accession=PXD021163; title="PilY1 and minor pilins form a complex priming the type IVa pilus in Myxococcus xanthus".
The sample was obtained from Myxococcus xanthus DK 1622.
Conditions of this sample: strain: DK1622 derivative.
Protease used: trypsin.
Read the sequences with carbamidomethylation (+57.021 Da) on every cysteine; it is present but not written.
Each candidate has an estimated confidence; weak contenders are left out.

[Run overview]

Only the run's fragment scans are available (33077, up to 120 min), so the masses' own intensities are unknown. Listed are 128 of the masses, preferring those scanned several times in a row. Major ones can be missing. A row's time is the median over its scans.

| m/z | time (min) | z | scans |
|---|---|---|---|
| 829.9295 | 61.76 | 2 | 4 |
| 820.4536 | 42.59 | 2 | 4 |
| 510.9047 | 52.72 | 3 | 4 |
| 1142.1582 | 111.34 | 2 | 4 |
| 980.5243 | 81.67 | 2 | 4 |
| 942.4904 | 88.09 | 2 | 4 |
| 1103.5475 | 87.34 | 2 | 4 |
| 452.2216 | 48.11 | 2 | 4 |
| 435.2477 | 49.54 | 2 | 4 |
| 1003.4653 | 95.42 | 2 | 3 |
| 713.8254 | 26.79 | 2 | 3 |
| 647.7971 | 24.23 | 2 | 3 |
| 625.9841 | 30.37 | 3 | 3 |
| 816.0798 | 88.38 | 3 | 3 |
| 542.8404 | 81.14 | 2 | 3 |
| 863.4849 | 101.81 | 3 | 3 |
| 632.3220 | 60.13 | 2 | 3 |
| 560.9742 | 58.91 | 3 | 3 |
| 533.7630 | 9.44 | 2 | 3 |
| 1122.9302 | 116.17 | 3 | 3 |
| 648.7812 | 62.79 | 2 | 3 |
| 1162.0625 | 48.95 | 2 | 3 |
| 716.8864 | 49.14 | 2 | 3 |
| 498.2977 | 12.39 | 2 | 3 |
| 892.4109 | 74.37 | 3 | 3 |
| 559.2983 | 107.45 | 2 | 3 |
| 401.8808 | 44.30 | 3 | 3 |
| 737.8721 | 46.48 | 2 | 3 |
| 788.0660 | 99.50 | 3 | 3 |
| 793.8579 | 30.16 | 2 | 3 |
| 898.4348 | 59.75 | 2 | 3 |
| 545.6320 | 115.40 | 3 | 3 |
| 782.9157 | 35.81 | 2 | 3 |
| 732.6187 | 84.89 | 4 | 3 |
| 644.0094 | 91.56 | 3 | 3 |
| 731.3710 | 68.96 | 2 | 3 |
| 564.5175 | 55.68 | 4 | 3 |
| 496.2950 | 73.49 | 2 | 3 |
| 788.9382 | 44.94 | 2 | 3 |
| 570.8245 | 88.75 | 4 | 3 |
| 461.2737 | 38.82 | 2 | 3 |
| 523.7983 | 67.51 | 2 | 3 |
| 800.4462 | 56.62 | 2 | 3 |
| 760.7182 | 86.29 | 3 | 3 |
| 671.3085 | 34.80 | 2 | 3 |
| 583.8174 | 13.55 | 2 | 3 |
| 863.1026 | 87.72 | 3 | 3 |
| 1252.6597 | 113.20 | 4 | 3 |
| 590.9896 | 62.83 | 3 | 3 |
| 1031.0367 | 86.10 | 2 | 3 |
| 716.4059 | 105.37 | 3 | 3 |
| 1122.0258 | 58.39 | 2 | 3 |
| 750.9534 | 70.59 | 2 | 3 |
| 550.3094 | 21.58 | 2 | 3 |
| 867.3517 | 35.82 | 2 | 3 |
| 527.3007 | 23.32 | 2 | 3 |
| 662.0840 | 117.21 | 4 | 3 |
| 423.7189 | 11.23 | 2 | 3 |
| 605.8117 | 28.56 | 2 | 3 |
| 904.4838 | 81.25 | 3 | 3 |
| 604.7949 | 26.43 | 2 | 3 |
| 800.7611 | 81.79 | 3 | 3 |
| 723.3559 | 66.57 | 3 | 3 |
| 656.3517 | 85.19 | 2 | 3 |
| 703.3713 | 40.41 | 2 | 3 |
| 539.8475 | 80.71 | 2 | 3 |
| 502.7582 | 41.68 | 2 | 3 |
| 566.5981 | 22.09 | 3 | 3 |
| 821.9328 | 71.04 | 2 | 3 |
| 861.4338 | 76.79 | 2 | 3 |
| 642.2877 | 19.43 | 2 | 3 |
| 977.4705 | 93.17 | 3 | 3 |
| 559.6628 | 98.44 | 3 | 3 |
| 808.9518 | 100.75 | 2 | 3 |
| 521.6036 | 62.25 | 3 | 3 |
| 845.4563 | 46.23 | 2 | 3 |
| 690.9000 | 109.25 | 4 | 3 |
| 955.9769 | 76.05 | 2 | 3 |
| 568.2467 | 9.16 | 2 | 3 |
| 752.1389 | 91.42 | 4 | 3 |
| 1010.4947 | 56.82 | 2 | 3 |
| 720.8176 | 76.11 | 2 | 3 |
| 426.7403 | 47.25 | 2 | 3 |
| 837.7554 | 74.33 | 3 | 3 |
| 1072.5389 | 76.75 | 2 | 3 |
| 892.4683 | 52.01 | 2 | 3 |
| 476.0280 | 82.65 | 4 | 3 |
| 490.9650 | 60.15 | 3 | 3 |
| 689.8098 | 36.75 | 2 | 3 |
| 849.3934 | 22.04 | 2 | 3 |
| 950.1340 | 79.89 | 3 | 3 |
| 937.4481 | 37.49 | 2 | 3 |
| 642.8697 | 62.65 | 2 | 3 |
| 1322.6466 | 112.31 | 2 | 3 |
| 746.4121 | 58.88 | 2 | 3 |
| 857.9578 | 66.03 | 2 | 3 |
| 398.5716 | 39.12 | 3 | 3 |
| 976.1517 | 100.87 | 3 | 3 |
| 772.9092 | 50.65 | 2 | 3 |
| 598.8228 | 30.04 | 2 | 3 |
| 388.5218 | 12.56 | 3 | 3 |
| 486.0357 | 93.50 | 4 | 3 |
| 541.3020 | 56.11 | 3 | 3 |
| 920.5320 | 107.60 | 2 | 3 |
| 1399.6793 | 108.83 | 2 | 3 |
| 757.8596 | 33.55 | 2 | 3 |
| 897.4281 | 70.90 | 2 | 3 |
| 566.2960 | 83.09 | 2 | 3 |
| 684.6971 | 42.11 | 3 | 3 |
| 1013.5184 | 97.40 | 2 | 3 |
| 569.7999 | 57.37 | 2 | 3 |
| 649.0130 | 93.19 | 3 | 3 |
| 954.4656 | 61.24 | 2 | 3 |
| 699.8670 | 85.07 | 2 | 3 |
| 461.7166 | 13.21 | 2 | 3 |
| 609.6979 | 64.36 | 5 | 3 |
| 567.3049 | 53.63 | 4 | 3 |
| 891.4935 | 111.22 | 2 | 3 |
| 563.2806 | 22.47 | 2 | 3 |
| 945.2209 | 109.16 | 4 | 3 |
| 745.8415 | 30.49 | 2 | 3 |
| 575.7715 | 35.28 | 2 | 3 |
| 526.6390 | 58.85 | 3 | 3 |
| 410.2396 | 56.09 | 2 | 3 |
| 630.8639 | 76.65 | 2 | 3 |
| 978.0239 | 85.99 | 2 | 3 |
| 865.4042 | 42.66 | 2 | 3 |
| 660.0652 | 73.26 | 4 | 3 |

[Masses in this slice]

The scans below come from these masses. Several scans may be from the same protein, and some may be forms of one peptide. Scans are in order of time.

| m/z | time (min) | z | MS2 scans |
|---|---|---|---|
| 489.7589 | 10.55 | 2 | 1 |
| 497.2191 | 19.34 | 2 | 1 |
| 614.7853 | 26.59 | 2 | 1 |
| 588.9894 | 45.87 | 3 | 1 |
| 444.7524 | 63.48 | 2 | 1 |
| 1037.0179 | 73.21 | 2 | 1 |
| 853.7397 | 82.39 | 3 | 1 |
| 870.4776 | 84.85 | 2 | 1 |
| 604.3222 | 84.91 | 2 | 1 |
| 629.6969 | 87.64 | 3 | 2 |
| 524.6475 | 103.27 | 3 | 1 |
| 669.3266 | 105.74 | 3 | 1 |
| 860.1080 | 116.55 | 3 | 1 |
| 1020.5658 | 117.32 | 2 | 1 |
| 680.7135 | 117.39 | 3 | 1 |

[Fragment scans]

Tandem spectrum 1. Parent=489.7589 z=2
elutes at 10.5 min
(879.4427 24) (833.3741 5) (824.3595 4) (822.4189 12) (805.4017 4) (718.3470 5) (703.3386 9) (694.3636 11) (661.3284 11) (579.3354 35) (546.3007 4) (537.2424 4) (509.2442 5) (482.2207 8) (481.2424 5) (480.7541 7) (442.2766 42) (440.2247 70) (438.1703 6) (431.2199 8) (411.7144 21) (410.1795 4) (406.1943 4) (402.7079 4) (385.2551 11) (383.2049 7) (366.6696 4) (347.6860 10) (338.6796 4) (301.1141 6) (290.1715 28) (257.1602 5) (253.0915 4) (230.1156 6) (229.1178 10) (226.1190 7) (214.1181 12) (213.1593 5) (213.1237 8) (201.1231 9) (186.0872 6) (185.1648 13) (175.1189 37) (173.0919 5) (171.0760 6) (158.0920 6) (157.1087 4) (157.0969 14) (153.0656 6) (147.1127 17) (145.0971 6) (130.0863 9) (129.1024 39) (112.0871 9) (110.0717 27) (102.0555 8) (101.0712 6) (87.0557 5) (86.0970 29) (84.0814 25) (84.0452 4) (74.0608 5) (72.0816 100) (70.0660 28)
Fragment annotation: y1 175.12, y3 385.26, y4 442.28, y5 579.34, y5 2+ 290.17, y6 694.36, y6 2+ 347.69, y7 2+ 383.20, y8 822.42, y8 2+ 411.71, y9 879.44, y9 2+ 440.22, b2 157.10, b3 214.12, b6 537.24, b9 2+ 402.71, y1-H2O 157.11, y1-NH3 158.09, y6-H2O 2+ 338.68, y8-NH3 805.40, y9-H2O 2+ 431.22, a2 129.10, a6 509.24, prec-H2O 2+ 480.75, prec-NH3 2+ 481.24, GGA internal 186.09, DH internal 253.09, GGAD internal 301.11, immonium P 70.07, immonium V 72.08, immonium L/I 86.10, immonium H 110.07, immonium R-NH3 112.09
Top hit: VGGADHGPLR
Estimated confidence: confident, 99%
Source protein: Response regulator/chemotaxis protein CheW (MXAN_6032, Q1CZK6)

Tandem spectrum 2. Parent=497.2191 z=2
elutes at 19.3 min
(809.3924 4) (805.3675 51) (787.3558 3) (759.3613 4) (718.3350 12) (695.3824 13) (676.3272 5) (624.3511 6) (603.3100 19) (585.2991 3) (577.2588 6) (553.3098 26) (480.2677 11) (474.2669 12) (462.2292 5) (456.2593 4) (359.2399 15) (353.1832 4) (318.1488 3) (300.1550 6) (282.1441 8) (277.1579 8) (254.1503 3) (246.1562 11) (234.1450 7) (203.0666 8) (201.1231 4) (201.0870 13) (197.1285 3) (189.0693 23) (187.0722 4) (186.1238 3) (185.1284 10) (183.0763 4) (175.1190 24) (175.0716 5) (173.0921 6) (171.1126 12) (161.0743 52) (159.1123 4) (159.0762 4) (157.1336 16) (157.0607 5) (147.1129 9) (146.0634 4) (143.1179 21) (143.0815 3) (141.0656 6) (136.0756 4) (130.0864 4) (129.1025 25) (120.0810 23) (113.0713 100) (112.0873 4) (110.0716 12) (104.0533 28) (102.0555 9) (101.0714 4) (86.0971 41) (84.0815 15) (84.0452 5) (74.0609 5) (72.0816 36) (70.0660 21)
Fragment annotation: y1 175.12, y2 246.16, y3 359.24, y4 474.27, y5 603.31, y6 718.34, y7 805.37, b2 189.07, y4-H2O 456.26, y5-H2O 585.30, y7-H2O 787.36, a2 161.07, DLA internal 300.16, immonium E-H2O 84.05, immonium L/I 86.10, immonium E 102.06, immonium M 104.05, immonium R-NH3 112.09
Top hit: GMSDEDLAR
Estimated confidence: confident, 99%
Source protein: RNA methyltransferase, TrmH family (MXAN_2082, Q1DAL2)

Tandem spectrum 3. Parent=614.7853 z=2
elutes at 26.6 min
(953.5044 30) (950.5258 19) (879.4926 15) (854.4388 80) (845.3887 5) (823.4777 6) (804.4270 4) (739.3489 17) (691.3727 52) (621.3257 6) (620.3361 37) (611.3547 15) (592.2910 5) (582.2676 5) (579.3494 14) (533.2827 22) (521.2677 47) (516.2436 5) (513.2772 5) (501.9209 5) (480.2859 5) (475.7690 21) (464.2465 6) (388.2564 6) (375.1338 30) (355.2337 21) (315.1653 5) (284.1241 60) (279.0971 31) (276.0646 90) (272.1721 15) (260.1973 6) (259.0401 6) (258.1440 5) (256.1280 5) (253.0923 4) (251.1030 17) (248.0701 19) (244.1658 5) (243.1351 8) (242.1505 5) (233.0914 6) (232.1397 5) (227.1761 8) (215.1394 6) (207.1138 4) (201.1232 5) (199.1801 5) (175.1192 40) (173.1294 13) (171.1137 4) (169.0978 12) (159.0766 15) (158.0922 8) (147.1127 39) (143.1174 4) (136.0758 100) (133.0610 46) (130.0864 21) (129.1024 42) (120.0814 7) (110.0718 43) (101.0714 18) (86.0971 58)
Fragment annotation: y1 175.12, y4 464.25, y5 521.27, y6 620.34, y7 691.37, y8 854.44, y9 953.50, b2 276.06, b3 375.13, y1-NH3 158.09, a2 248.07, AV-CO internal 143.12, GT internal 159.08, AV internal 171.11, VGT internal 258.14, immonium Y 136.08
Top hit: DCVYAVGTTSR
Estimated confidence: confident, 99%
Source protein: RNA methyltransferase, TrmH family (MXAN_2082, Q1DAL2)

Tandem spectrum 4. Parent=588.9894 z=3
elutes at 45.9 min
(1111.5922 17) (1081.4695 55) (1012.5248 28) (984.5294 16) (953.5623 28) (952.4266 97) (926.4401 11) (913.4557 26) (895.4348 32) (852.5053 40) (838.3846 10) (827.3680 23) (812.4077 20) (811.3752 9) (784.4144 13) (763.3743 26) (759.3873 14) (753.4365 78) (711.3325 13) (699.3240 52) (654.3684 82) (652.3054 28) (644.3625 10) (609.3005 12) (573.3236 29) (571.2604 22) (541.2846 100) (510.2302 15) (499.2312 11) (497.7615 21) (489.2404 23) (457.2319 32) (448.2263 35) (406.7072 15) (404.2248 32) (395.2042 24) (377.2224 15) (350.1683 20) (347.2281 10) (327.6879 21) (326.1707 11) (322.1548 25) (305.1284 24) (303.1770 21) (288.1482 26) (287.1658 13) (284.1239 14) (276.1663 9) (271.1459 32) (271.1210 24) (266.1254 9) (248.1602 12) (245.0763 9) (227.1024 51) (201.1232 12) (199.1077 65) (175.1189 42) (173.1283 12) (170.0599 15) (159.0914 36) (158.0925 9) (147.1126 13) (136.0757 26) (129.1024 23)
Fragment annotation: y1 175.12, y2 276.17, y3 404.22, y4 541.28, y4 2+ 271.15, y5 654.37, y5 2+ 327.69, y6 753.44, y6 2+ 377.22, y7 852.51, b2 288.15, b5 571.26, b6 699.32, b6 2+ 350.17, b7 812.41, b7 2+ 406.71, b8 913.46, b8 2+ 457.23, b9 1012.52, b10 1111.59, y1-NH3 158.09, b2-NH3 271.12, b8-H2O 2+ 448.23, b9-H2O 2+ 497.76, a7 784.41, a9 984.53, TV-CO internal 173.13, TV internal 201.12, HQ internal 266.13, PGE internal 284.12
Top hit: MRPGEQLTVVLHQTR
Estimated confidence: confident, 99%
Source protein: RNA methyltransferase, TrmH family (MXAN_2082, Q1DAL2)
Likely co-fragmented peptide: EDLQKDFEDAPEVTK/3 at m/z 588.62, with y1 147.11, b2 245.08, y2 248.16, y3 347.23, y5 573.32, y6 644.36, y7 759.39

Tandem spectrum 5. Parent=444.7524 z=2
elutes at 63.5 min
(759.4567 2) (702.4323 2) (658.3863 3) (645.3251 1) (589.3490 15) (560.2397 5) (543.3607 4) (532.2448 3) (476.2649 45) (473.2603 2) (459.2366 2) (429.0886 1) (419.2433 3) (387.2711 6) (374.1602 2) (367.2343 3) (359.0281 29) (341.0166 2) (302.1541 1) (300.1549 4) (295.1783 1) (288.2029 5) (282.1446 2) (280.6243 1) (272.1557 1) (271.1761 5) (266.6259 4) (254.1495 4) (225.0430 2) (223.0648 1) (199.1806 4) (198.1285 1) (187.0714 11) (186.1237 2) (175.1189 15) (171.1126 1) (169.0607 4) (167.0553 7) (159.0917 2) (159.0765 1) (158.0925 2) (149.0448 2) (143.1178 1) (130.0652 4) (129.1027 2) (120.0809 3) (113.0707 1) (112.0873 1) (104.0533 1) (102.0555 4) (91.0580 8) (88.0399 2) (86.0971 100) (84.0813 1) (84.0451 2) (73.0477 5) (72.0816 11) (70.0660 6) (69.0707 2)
Fragment annotation: y1 175.12, y2 288.20, y3 419.24, y4 476.26, y5 589.35, y5 2+ 295.18, y6 702.43, y7 759.46, b2 187.07, b3 300.15, y1-NH3 158.09, y2-NH3 271.18, y4-NH3 459.24, b2-H2O 169.06, b3-H2O 282.14, a1 102.06, a2 159.08, GL-CO internal 143.12, GL internal 171.11, IGM internal 302.15, immonium E-H2O 84.05, immonium L/I 86.10, immonium M 104.05, immonium R-NH3 112.09
Top hit: EGLIGMLR
Estimated confidence: confident, 99%
Source protein: Response regulator/chemotaxis protein CheW (MXAN_6032, Q1CZK6)
Likely co-fragmented peptide: RCGWLDGVVLR/3 at m/z 444.24, with b3 374.16, y3 387.27, y5 543.36, b4 560.24, y6 658.39

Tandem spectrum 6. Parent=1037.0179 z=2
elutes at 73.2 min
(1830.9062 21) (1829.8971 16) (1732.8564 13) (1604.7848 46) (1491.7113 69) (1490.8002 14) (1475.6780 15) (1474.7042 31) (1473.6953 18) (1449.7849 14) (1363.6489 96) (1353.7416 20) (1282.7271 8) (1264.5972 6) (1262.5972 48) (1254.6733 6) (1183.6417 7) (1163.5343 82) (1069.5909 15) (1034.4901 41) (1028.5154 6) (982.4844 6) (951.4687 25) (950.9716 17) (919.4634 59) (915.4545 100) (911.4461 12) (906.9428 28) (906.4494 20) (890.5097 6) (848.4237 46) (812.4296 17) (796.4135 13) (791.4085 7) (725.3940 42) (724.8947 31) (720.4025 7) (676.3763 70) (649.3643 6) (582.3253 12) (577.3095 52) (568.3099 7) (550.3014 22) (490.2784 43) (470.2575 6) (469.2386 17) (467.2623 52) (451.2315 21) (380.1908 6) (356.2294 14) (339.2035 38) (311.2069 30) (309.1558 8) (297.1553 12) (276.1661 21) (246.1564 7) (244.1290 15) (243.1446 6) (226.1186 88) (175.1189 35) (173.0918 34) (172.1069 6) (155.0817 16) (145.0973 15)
Fragment annotation: y1 175.12, y2 246.16, y4 490.28, y5 577.31, y6 676.38, y7 791.41, y8 848.42, y9 919.46, y10 1034.49, y11 1163.53, y12 1262.60, y13 1363.65, y14 1491.71, y15 1604.78, y17 1732.86, y18 1829.90, y18 2+ 915.45, y19 2+ 950.97, b2 173.09, b3 244.13, b6 469.24, b7 582.33, y14-H2O 1473.70, y18-H2O 2+ 906.45, y18-NH3 2+ 906.94, b2-H2O 155.08, b3-H2O 226.12, b5-H2O 380.19, b6-H2O 451.23, a2 145.10, AAPG internal 297.16, PGAL internal 339.20, PGALQ internal 467.26, PGALQT internal 568.31, y19 2+ isotope 951.47, y14-H2O isotope 1474.70, y18 isotope 1830.91
Top hit: TAAPGALQTVEDAGDVSPFAR
Estimated confidence: confident, 99%
Source protein: Glycosyl transferase, group 1 family protein (MXAN_7187, Q1CWC3)

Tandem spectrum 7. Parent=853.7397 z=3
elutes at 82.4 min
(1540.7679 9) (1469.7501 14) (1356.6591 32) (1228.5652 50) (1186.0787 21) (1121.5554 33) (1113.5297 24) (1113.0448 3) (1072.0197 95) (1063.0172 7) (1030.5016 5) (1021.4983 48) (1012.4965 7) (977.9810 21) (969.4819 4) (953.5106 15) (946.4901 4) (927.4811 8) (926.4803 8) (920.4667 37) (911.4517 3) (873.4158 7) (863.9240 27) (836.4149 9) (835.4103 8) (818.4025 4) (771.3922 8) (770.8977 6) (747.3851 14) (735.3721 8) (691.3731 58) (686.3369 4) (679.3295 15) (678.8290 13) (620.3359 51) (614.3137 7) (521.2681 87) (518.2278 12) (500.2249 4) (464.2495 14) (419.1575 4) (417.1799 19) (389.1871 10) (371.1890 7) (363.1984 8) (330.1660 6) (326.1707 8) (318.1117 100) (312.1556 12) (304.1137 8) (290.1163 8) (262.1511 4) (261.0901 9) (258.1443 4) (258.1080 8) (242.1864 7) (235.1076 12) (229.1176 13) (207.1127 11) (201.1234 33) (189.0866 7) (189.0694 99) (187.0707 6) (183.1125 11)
Compared with scan 3, the neutral mass is about 1330.64 Da heavier. Shared peaks include scan 3's y4, y5, y6, y7 and y9.
Fragment annotation: y2 262.15, y3 363.20, y4 464.25, y5 521.27, y6 620.34, y7 691.37, y9 953.51, y10 1113.53, y11 1228.57, y12 1356.66, y12 2+ 678.83, y13 1469.75, y13 2+ 735.37, y14 1540.77, y14 2+ 770.90, y15 2+ 835.41, y16 2+ 863.92, y17 2+ 920.47, y18 2+ 977.98, y19 2+ 1021.50, y20 2+ 1072.02, y21 2+ 1121.56, y22 2+ 1186.08, b2 189.07, b3 318.11, b4 417.18, b5 518.23, y19-H2O 2+ 1012.50, y20-H2O 2+ 1063.02, y21-NH3 2+ 1113.04, a3 290.12, a4 389.19, VT-H2O internal 183.11, GE internal 187.07, TS internal 189.09, VT internal 201.12, YA-CO internal 207.11, EV internal 229.12, YA internal 235.11, LK internal 242.19, GEA internal 258.11, VGT internal 258.14, ME internal 261.09, TSD internal 304.11, EVT-H2O internal 312.16, EVT internal 330.17, y12 2+ isotope 679.33
Top hit: GMEVTSDLGEALKDCVYAVGTTSR
Estimated confidence: confident, 99%
Source protein: RNA methyltransferase, TrmH family (MXAN_2082, Q1DAL2)

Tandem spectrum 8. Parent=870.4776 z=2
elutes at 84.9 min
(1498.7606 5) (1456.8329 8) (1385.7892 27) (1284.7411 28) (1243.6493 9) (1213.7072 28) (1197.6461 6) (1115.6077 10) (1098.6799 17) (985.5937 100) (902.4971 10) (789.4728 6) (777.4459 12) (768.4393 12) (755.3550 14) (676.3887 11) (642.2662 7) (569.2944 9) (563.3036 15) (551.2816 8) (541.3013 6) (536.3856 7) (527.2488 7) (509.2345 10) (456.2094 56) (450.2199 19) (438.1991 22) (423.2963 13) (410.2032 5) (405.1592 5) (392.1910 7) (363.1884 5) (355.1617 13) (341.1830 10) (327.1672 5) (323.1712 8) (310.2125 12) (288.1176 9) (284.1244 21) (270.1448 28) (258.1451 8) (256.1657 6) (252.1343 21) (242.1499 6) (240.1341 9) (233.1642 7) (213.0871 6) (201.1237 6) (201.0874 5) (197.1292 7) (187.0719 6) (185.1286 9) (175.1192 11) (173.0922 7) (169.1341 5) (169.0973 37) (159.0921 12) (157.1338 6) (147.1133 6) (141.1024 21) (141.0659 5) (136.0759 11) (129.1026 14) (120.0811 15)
Fragment annotation: y1 147.11, y3 363.19, y4 450.22, y5 563.30, y6 676.39, y7 789.47, y9 985.59, y10 1098.68, y11 1213.71, y12 1284.74, y13 1385.79, y14 1456.83, y15 2+ 777.45, b2 187.07, b3 284.12, b4 355.16, b5 456.21, b6 527.25, b8 755.36, y1-H2O 129.10, y2-H2O 258.15, y15-H2O 2+ 768.44, b5-H2O 438.20, b6-H2O 509.23, a4 327.17, PA-CO internal 141.10, PA internal 169.10, PV-CO internal 169.13, AT internal 173.09, PV internal 197.13, IS internal 201.12, DP internal 213.09, PAT-H2O internal 252.13, PAT internal 270.14, TAD internal 288.12, IPV internal 310.21, PATA internal 341.18, IPVI internal 423.30, PVIII internal 536.39, PATADI internal 569.29
Top hit: ADPATADIPVIIISSEK
Estimated confidence: confident, 99%
Source protein: Response regulator/chemotaxis protein CheW (MXAN_6032, Q1CZK6)

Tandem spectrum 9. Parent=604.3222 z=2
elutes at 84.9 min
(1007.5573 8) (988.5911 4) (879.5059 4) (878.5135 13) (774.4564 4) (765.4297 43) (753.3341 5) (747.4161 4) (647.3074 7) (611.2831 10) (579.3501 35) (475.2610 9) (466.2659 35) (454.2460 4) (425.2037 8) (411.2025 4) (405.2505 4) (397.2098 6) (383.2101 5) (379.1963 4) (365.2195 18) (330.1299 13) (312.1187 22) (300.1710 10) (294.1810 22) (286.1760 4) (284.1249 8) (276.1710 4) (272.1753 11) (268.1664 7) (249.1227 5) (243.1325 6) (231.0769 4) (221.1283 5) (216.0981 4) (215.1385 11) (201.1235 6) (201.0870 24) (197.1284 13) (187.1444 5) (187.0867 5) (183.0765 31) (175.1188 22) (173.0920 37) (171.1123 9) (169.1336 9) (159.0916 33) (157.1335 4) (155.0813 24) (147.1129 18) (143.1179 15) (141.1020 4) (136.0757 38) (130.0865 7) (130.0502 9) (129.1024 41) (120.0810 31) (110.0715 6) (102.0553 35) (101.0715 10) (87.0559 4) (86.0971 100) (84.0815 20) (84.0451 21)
Fragment annotation: y1 147.11, y2 294.18, y3 365.22, y4 466.27, y5 579.35, y6 765.43, y7 878.51, y8 1007.56, b2 201.09, b3 330.13, y1-H2O 129.10, y1-NH3 130.09, y2-H2O 276.17, y6-H2O 747.42, b2-H2O 183.08, b3-H2O 312.12, b4-H2O 425.20, b5-H2O 611.28, a1 102.06, a2 173.09, LT-CO internal 187.14, LT-H2O internal 197.13, LT internal 215.14, EL internal 243.13, LTA-H2O internal 268.17, LW-CO internal 272.18, LTA internal 286.18, LW internal 300.17, immonium E-H2O 84.05, immonium K-NH3 84.08, immonium L/I 86.10, immonium F 120.08, immonium W 159.09
Top hit: EAELWLTAFK
Estimated confidence: confident, 99%
Source protein: RNA methyltransferase, TrmH family (MXAN_2082, Q1DAL2)

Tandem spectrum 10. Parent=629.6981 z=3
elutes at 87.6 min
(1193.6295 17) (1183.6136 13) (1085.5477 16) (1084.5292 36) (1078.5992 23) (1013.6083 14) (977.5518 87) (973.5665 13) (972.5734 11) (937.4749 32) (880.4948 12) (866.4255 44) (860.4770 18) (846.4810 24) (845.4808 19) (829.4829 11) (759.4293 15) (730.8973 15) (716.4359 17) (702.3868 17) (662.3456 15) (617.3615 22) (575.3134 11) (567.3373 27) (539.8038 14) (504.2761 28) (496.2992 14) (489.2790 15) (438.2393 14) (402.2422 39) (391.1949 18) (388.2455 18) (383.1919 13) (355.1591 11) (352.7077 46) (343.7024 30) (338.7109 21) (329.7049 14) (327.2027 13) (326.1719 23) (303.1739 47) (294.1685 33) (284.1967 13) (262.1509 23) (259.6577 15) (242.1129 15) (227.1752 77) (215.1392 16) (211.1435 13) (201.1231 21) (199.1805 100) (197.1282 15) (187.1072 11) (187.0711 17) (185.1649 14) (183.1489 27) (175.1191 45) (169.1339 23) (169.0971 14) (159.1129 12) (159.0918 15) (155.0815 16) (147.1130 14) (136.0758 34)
Fragment annotation: y1 175.12, y4 496.30, y5 567.34, y8 880.49, y9 977.55, y9 2+ 489.28, y10 1078.60, y10 2+ 539.80, y11 1193.63, y13 2+ 702.39, y14 2+ 730.90, b2 227.18, a2 199.18, SGP internal 242.11, PLD internal 326.17, AIAA internal 327.20, GPLD internal 383.19
Top hit: ILISGPLDTPEAIAAHLR
Estimated confidence: confident, 99%
Source protein: Glycosyl transferase, group 1 family protein (MXAN_7187, Q1CWC3)

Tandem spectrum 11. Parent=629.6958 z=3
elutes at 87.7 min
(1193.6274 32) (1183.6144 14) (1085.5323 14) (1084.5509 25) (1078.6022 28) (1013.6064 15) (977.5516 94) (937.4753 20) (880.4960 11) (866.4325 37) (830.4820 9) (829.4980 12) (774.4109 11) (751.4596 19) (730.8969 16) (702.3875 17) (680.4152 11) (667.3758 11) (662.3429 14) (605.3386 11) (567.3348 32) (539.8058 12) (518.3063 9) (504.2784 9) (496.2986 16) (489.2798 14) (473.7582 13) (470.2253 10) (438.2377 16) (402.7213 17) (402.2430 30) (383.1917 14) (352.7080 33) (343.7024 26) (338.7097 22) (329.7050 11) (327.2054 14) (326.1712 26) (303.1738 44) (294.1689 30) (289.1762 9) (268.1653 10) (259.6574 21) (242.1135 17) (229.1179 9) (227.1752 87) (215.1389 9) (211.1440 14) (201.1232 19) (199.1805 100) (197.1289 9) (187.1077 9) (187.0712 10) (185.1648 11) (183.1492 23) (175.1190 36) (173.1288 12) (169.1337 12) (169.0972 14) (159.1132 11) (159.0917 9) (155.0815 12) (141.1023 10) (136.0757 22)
The same precursor as scan 10 and at about the same time. Shared peaks include scan 10's y8, y9, y9 2+, y10, y10 2+, y11, y13 2+ and y14 2+.
Fragment annotation: y1 175.12, y4 496.30, y5 567.33, y6 680.42, y7 751.46, y8 880.50, y9 977.55, y9 2+ 489.28, y10 1078.60, y10 2+ 539.81, y11 1193.63, y13 2+ 702.39, y14 2+ 730.90, y15 2+ 774.41, b2 227.18, a2 199.18, GP internal 155.08, IS-CO internal 173.13, PL-CO internal 183.15, IS internal 201.12, PL internal 211.14, LD internal 229.12, SGP internal 242.11, GPL internal 268.17, PLD internal 326.17, AIAA internal 327.21, GPLD internal 383.19
Top hit: ILISGPLDTPEAIAAHLR
Estimated confidence: confident, 99%
Source protein: Glycosyl transferase, group 1 family protein (MXAN_7187, Q1CWC3)

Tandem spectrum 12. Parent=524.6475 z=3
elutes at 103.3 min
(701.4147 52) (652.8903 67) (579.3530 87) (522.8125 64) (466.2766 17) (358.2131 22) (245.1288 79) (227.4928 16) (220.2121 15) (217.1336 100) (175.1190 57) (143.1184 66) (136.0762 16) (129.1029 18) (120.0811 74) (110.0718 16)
Fragment annotation: y1 175.12, y9 2+ 522.81, y10 2+ 579.35, y11 2+ 652.89, y12 2+ 701.41, a2 143.12, PF-CO internal 217.13, PF internal 245.13, LPF internal 358.21, immonium F 120.08
Top hit: GLPFLLSALTEVRR
Estimated confidence: probable, 90%
Source protein: Glycosyl transferase, group 1 family protein (MXAN_7187, Q1CWC3)

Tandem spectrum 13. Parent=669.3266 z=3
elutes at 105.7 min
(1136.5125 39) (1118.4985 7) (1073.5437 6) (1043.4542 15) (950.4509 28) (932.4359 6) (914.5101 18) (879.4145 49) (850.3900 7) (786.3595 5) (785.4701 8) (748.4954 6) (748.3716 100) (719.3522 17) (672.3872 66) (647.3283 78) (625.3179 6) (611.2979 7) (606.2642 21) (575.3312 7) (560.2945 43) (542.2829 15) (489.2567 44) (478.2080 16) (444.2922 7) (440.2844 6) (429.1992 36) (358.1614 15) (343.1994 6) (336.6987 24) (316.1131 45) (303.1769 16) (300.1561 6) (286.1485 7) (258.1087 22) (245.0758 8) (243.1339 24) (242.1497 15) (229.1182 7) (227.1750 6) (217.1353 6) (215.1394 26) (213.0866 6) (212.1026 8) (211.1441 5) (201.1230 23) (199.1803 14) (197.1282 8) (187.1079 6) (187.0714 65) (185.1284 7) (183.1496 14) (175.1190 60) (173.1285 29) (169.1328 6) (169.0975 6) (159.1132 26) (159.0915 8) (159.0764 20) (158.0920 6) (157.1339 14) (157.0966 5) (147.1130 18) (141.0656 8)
Fragment annotation: y1 175.12, y2 303.18, y3 489.26, y4 560.29, y5 647.33, y6 748.37, y7 879.41, y8 950.45, y10 1136.51, b2 187.07, b3 316.11, b4 429.20, b5 542.28, y1-NH3 158.09, y2-NH3 286.15, y8-H2O 932.44, y10-H2O 1118.50, a2 159.08, VG internal 157.10, TV-CO internal 173.13, LL-CO internal 199.18, TV internal 201.12, EL-CO internal 215.14, LL internal 227.18, LQ internal 242.15, EL internal 243.13, DE internal 245.08, GEA internal 258.11, LQT internal 343.20, DEL internal 358.16, immonium W 159.09
Top hit: ADELLQTVGEAMTSAWQR
Estimated confidence: confident, 99%
Source protein: Response regulator/chemotaxis protein CheW (MXAN_6032, Q1CZK6)

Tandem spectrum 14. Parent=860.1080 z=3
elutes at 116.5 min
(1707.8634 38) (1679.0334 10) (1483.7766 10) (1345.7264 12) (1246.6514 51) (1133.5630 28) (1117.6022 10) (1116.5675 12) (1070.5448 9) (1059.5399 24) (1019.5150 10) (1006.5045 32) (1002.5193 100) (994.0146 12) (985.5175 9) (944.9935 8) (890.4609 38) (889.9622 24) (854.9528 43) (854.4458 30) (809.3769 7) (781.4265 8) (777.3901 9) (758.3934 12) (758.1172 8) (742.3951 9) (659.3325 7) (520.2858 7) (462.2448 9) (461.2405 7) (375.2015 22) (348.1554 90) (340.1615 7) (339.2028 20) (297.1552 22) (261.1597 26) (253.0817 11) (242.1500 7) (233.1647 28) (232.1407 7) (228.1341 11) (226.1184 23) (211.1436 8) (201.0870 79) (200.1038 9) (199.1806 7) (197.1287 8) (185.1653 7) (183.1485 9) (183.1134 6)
Fragment annotation: y4 520.29, y6 777.39, y8 1019.52, y9 1133.56, y10 1246.65, y11 1345.73, y14 1707.86, y14 2+ 854.45, y15 2+ 889.96, y17 2+ 1002.52, y18 2+ 1059.54, b2 201.09, b3 348.16, b4 461.24, y16-H2O 2+ 944.99, y17-NH3 2+ 994.01, QA internal 200.10, PQ internal 226.12, LN internal 228.13, FL-CO internal 233.16, FL internal 261.16, PQA internal 297.16, NPQ internal 340.16, FLN internal 375.20, PQHV internal 462.24, y14 2+ isotope 854.95, y15 2+ isotope 890.46
Top hit: AEFLNPQAPQHVLNELEQTLMR
Estimated confidence: confident, 99%
Source protein: RNA methyltransferase, TrmH family (MXAN_2082, Q1DAL2)

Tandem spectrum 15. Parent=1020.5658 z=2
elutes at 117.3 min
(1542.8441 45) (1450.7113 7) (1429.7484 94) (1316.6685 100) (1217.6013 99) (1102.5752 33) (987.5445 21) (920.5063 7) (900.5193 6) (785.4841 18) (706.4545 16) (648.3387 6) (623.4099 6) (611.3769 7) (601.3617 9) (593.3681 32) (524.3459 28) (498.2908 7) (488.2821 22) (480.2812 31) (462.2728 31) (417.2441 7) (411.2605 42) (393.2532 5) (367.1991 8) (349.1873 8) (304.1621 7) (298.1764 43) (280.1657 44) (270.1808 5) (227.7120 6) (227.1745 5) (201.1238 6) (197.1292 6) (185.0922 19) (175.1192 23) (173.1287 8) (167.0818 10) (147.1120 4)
Fragment annotation: y1 175.12, y2 304.16, y3 417.24, y4 488.28, y5 601.36, y7 785.48, y8 900.52, y9 987.54, y10 1102.58, y11 1217.60, y12 1316.67, y13 1429.75, y14 1542.84, y17 2+ 920.51, b2 201.12, b3 298.18, b5 498.29, b6 611.38, b3-H2O 280.17, b4-H2O 367.20, b5-H2O 480.28, b6-H2O 593.37, b7-H2O 706.45, a2 173.13, a3 270.18, PS-H2O internal 167.08, PS internal 185.09, LL internal 227.17, LPSL internal 411.26, PSLLL internal 524.35, PSLLLV internal 623.41
Top hit: SLPSLLLVDDSDAILALER
Estimated confidence: confident, 99%
Source protein: Response regulator/chemotaxis protein CheW (MXAN_6032, Q1CZK6)

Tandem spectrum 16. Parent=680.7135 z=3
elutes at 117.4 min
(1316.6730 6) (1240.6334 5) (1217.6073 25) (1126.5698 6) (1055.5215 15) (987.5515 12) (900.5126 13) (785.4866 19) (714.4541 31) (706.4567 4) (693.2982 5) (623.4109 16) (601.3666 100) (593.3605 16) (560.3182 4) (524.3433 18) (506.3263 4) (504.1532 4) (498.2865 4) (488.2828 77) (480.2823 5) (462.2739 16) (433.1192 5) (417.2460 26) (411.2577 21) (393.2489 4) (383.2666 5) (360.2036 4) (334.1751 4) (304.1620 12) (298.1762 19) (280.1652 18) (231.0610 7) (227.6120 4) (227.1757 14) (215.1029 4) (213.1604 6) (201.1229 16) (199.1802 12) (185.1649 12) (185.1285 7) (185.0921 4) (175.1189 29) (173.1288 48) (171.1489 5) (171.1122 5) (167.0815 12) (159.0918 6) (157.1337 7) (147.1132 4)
Same neutral mass as scan 15, in a different charge state and at about the same time. The peaks in common include scan 15's y3, y4, y5, y7, y8, y9, y11 and y12.
Fragment annotation: y1 175.12, y2 304.16, y3 417.25, y4 488.28, y5 601.37, y6 714.45, y7 785.49, y7 2+ 393.25, y8 900.51, y9 987.55, y11 1217.61, y12 1316.67, b2 201.12, b3 298.18, b5 498.29, b3-H2O 280.17, b5-H2O 480.28, b6-H2O 593.36, b7-H2O 706.46, a2 173.13, AI-CO internal 157.13, PS-H2O internal 167.08, PS internal 185.09, AI internal 185.13, LV-CO internal 185.16, LL-CO internal 199.18, LV internal 213.16, VD internal 215.10, LL internal 227.18, DD internal 231.06, LPSL internal 411.26, DDSD internal 433.12, PSLLL internal 524.34, PSLLLV internal 623.41
Top hit: SLPSLLLVDDSDAILALER
Estimated confidence: confident, 98%
Source protein: Response regulator/chemotaxis protein CheW (MXAN_6032, Q1CZK6)

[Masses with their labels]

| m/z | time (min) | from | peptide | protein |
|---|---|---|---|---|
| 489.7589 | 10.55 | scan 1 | VGGADHGPLR | Response regulator/chemotaxis protein CheW (Q1CZK6) |
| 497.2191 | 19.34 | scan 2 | GMSDEDLAR | RNA methyltransferase, TrmH family (Q1DAL2) |
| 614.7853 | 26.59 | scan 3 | DCVYAVGTTSR | RNA methyltransferase, TrmH family (Q1DAL2) |
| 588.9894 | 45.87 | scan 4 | MRPGEQLTVVLHQTR | RNA methyltransferase, TrmH family (Q1DAL2) |
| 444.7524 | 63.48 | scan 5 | EGLIGMLR | Response regulator/chemotaxis protein CheW (Q1CZK6) |
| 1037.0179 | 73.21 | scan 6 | TAAPGALQTVEDAGDVSPFAR | Glycosyl transferase, group 1 family protein (Q1CWC3) |
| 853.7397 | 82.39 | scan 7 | GMEVTSDLGEALKDCVYAVGTTSR | RNA methyltransferase, TrmH family (Q1DAL2) |
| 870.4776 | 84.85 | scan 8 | ADPATADIPVIIISSEK | Response regulator/chemotaxis protein CheW (Q1CZK6) |
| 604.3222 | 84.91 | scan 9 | EAELWLTAFK | RNA methyltransferase, TrmH family (Q1DAL2) |
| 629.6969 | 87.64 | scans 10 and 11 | ILISGPLDTPEAIAAHLR | Glycosyl transferase, group 1 family protein (Q1CWC3) |
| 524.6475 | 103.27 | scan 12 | GLPFLLSALTEVRR | Glycosyl transferase, group 1 family protein (Q1CWC3) |
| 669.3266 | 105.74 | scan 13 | ADELLQTVGEAMTSAWQR | Response regulator/chemotaxis protein CheW (Q1CZK6) |
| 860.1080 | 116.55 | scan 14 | AEFLNPQAPQHVLNELEQTLMR | RNA methyltransferase, TrmH family (Q1DAL2) |
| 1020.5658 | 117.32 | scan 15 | SLPSLLLVDDSDAILALER | Response regulator/chemotaxis protein CheW (Q1CZK6) |
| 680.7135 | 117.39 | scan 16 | SLPSLLLVDDSDAILALER | Response regulator/chemotaxis protein CheW (Q1CZK6) |

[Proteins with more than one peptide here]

- Scans 1, 5, 8, 13, 15 and 16: 5 peptides of Response regulator/chemotaxis protein CheW (MXAN_6032, Q1CZK6). These scans cover residues 2-20, 70-86, 107-124 and 235-252 of its 288 residues.
- Scans 2, 3, 4, 7, 9 and 14: 6 peptides of RNA methyltransferase, TrmH family (MXAN_2082, Q1DAL2). These scans cover residues 1-15, 61-84, 121-129, 194-215 and 222-231 of its 243 residues.
- Scans 6, 10, 11 and 12: 3 peptides of Glycosyl transferase, group 1 family protein (MXAN_7187, Q1CWC3). These scans cover residues 47-67, 224-237 and 271-288 of its 397 residues.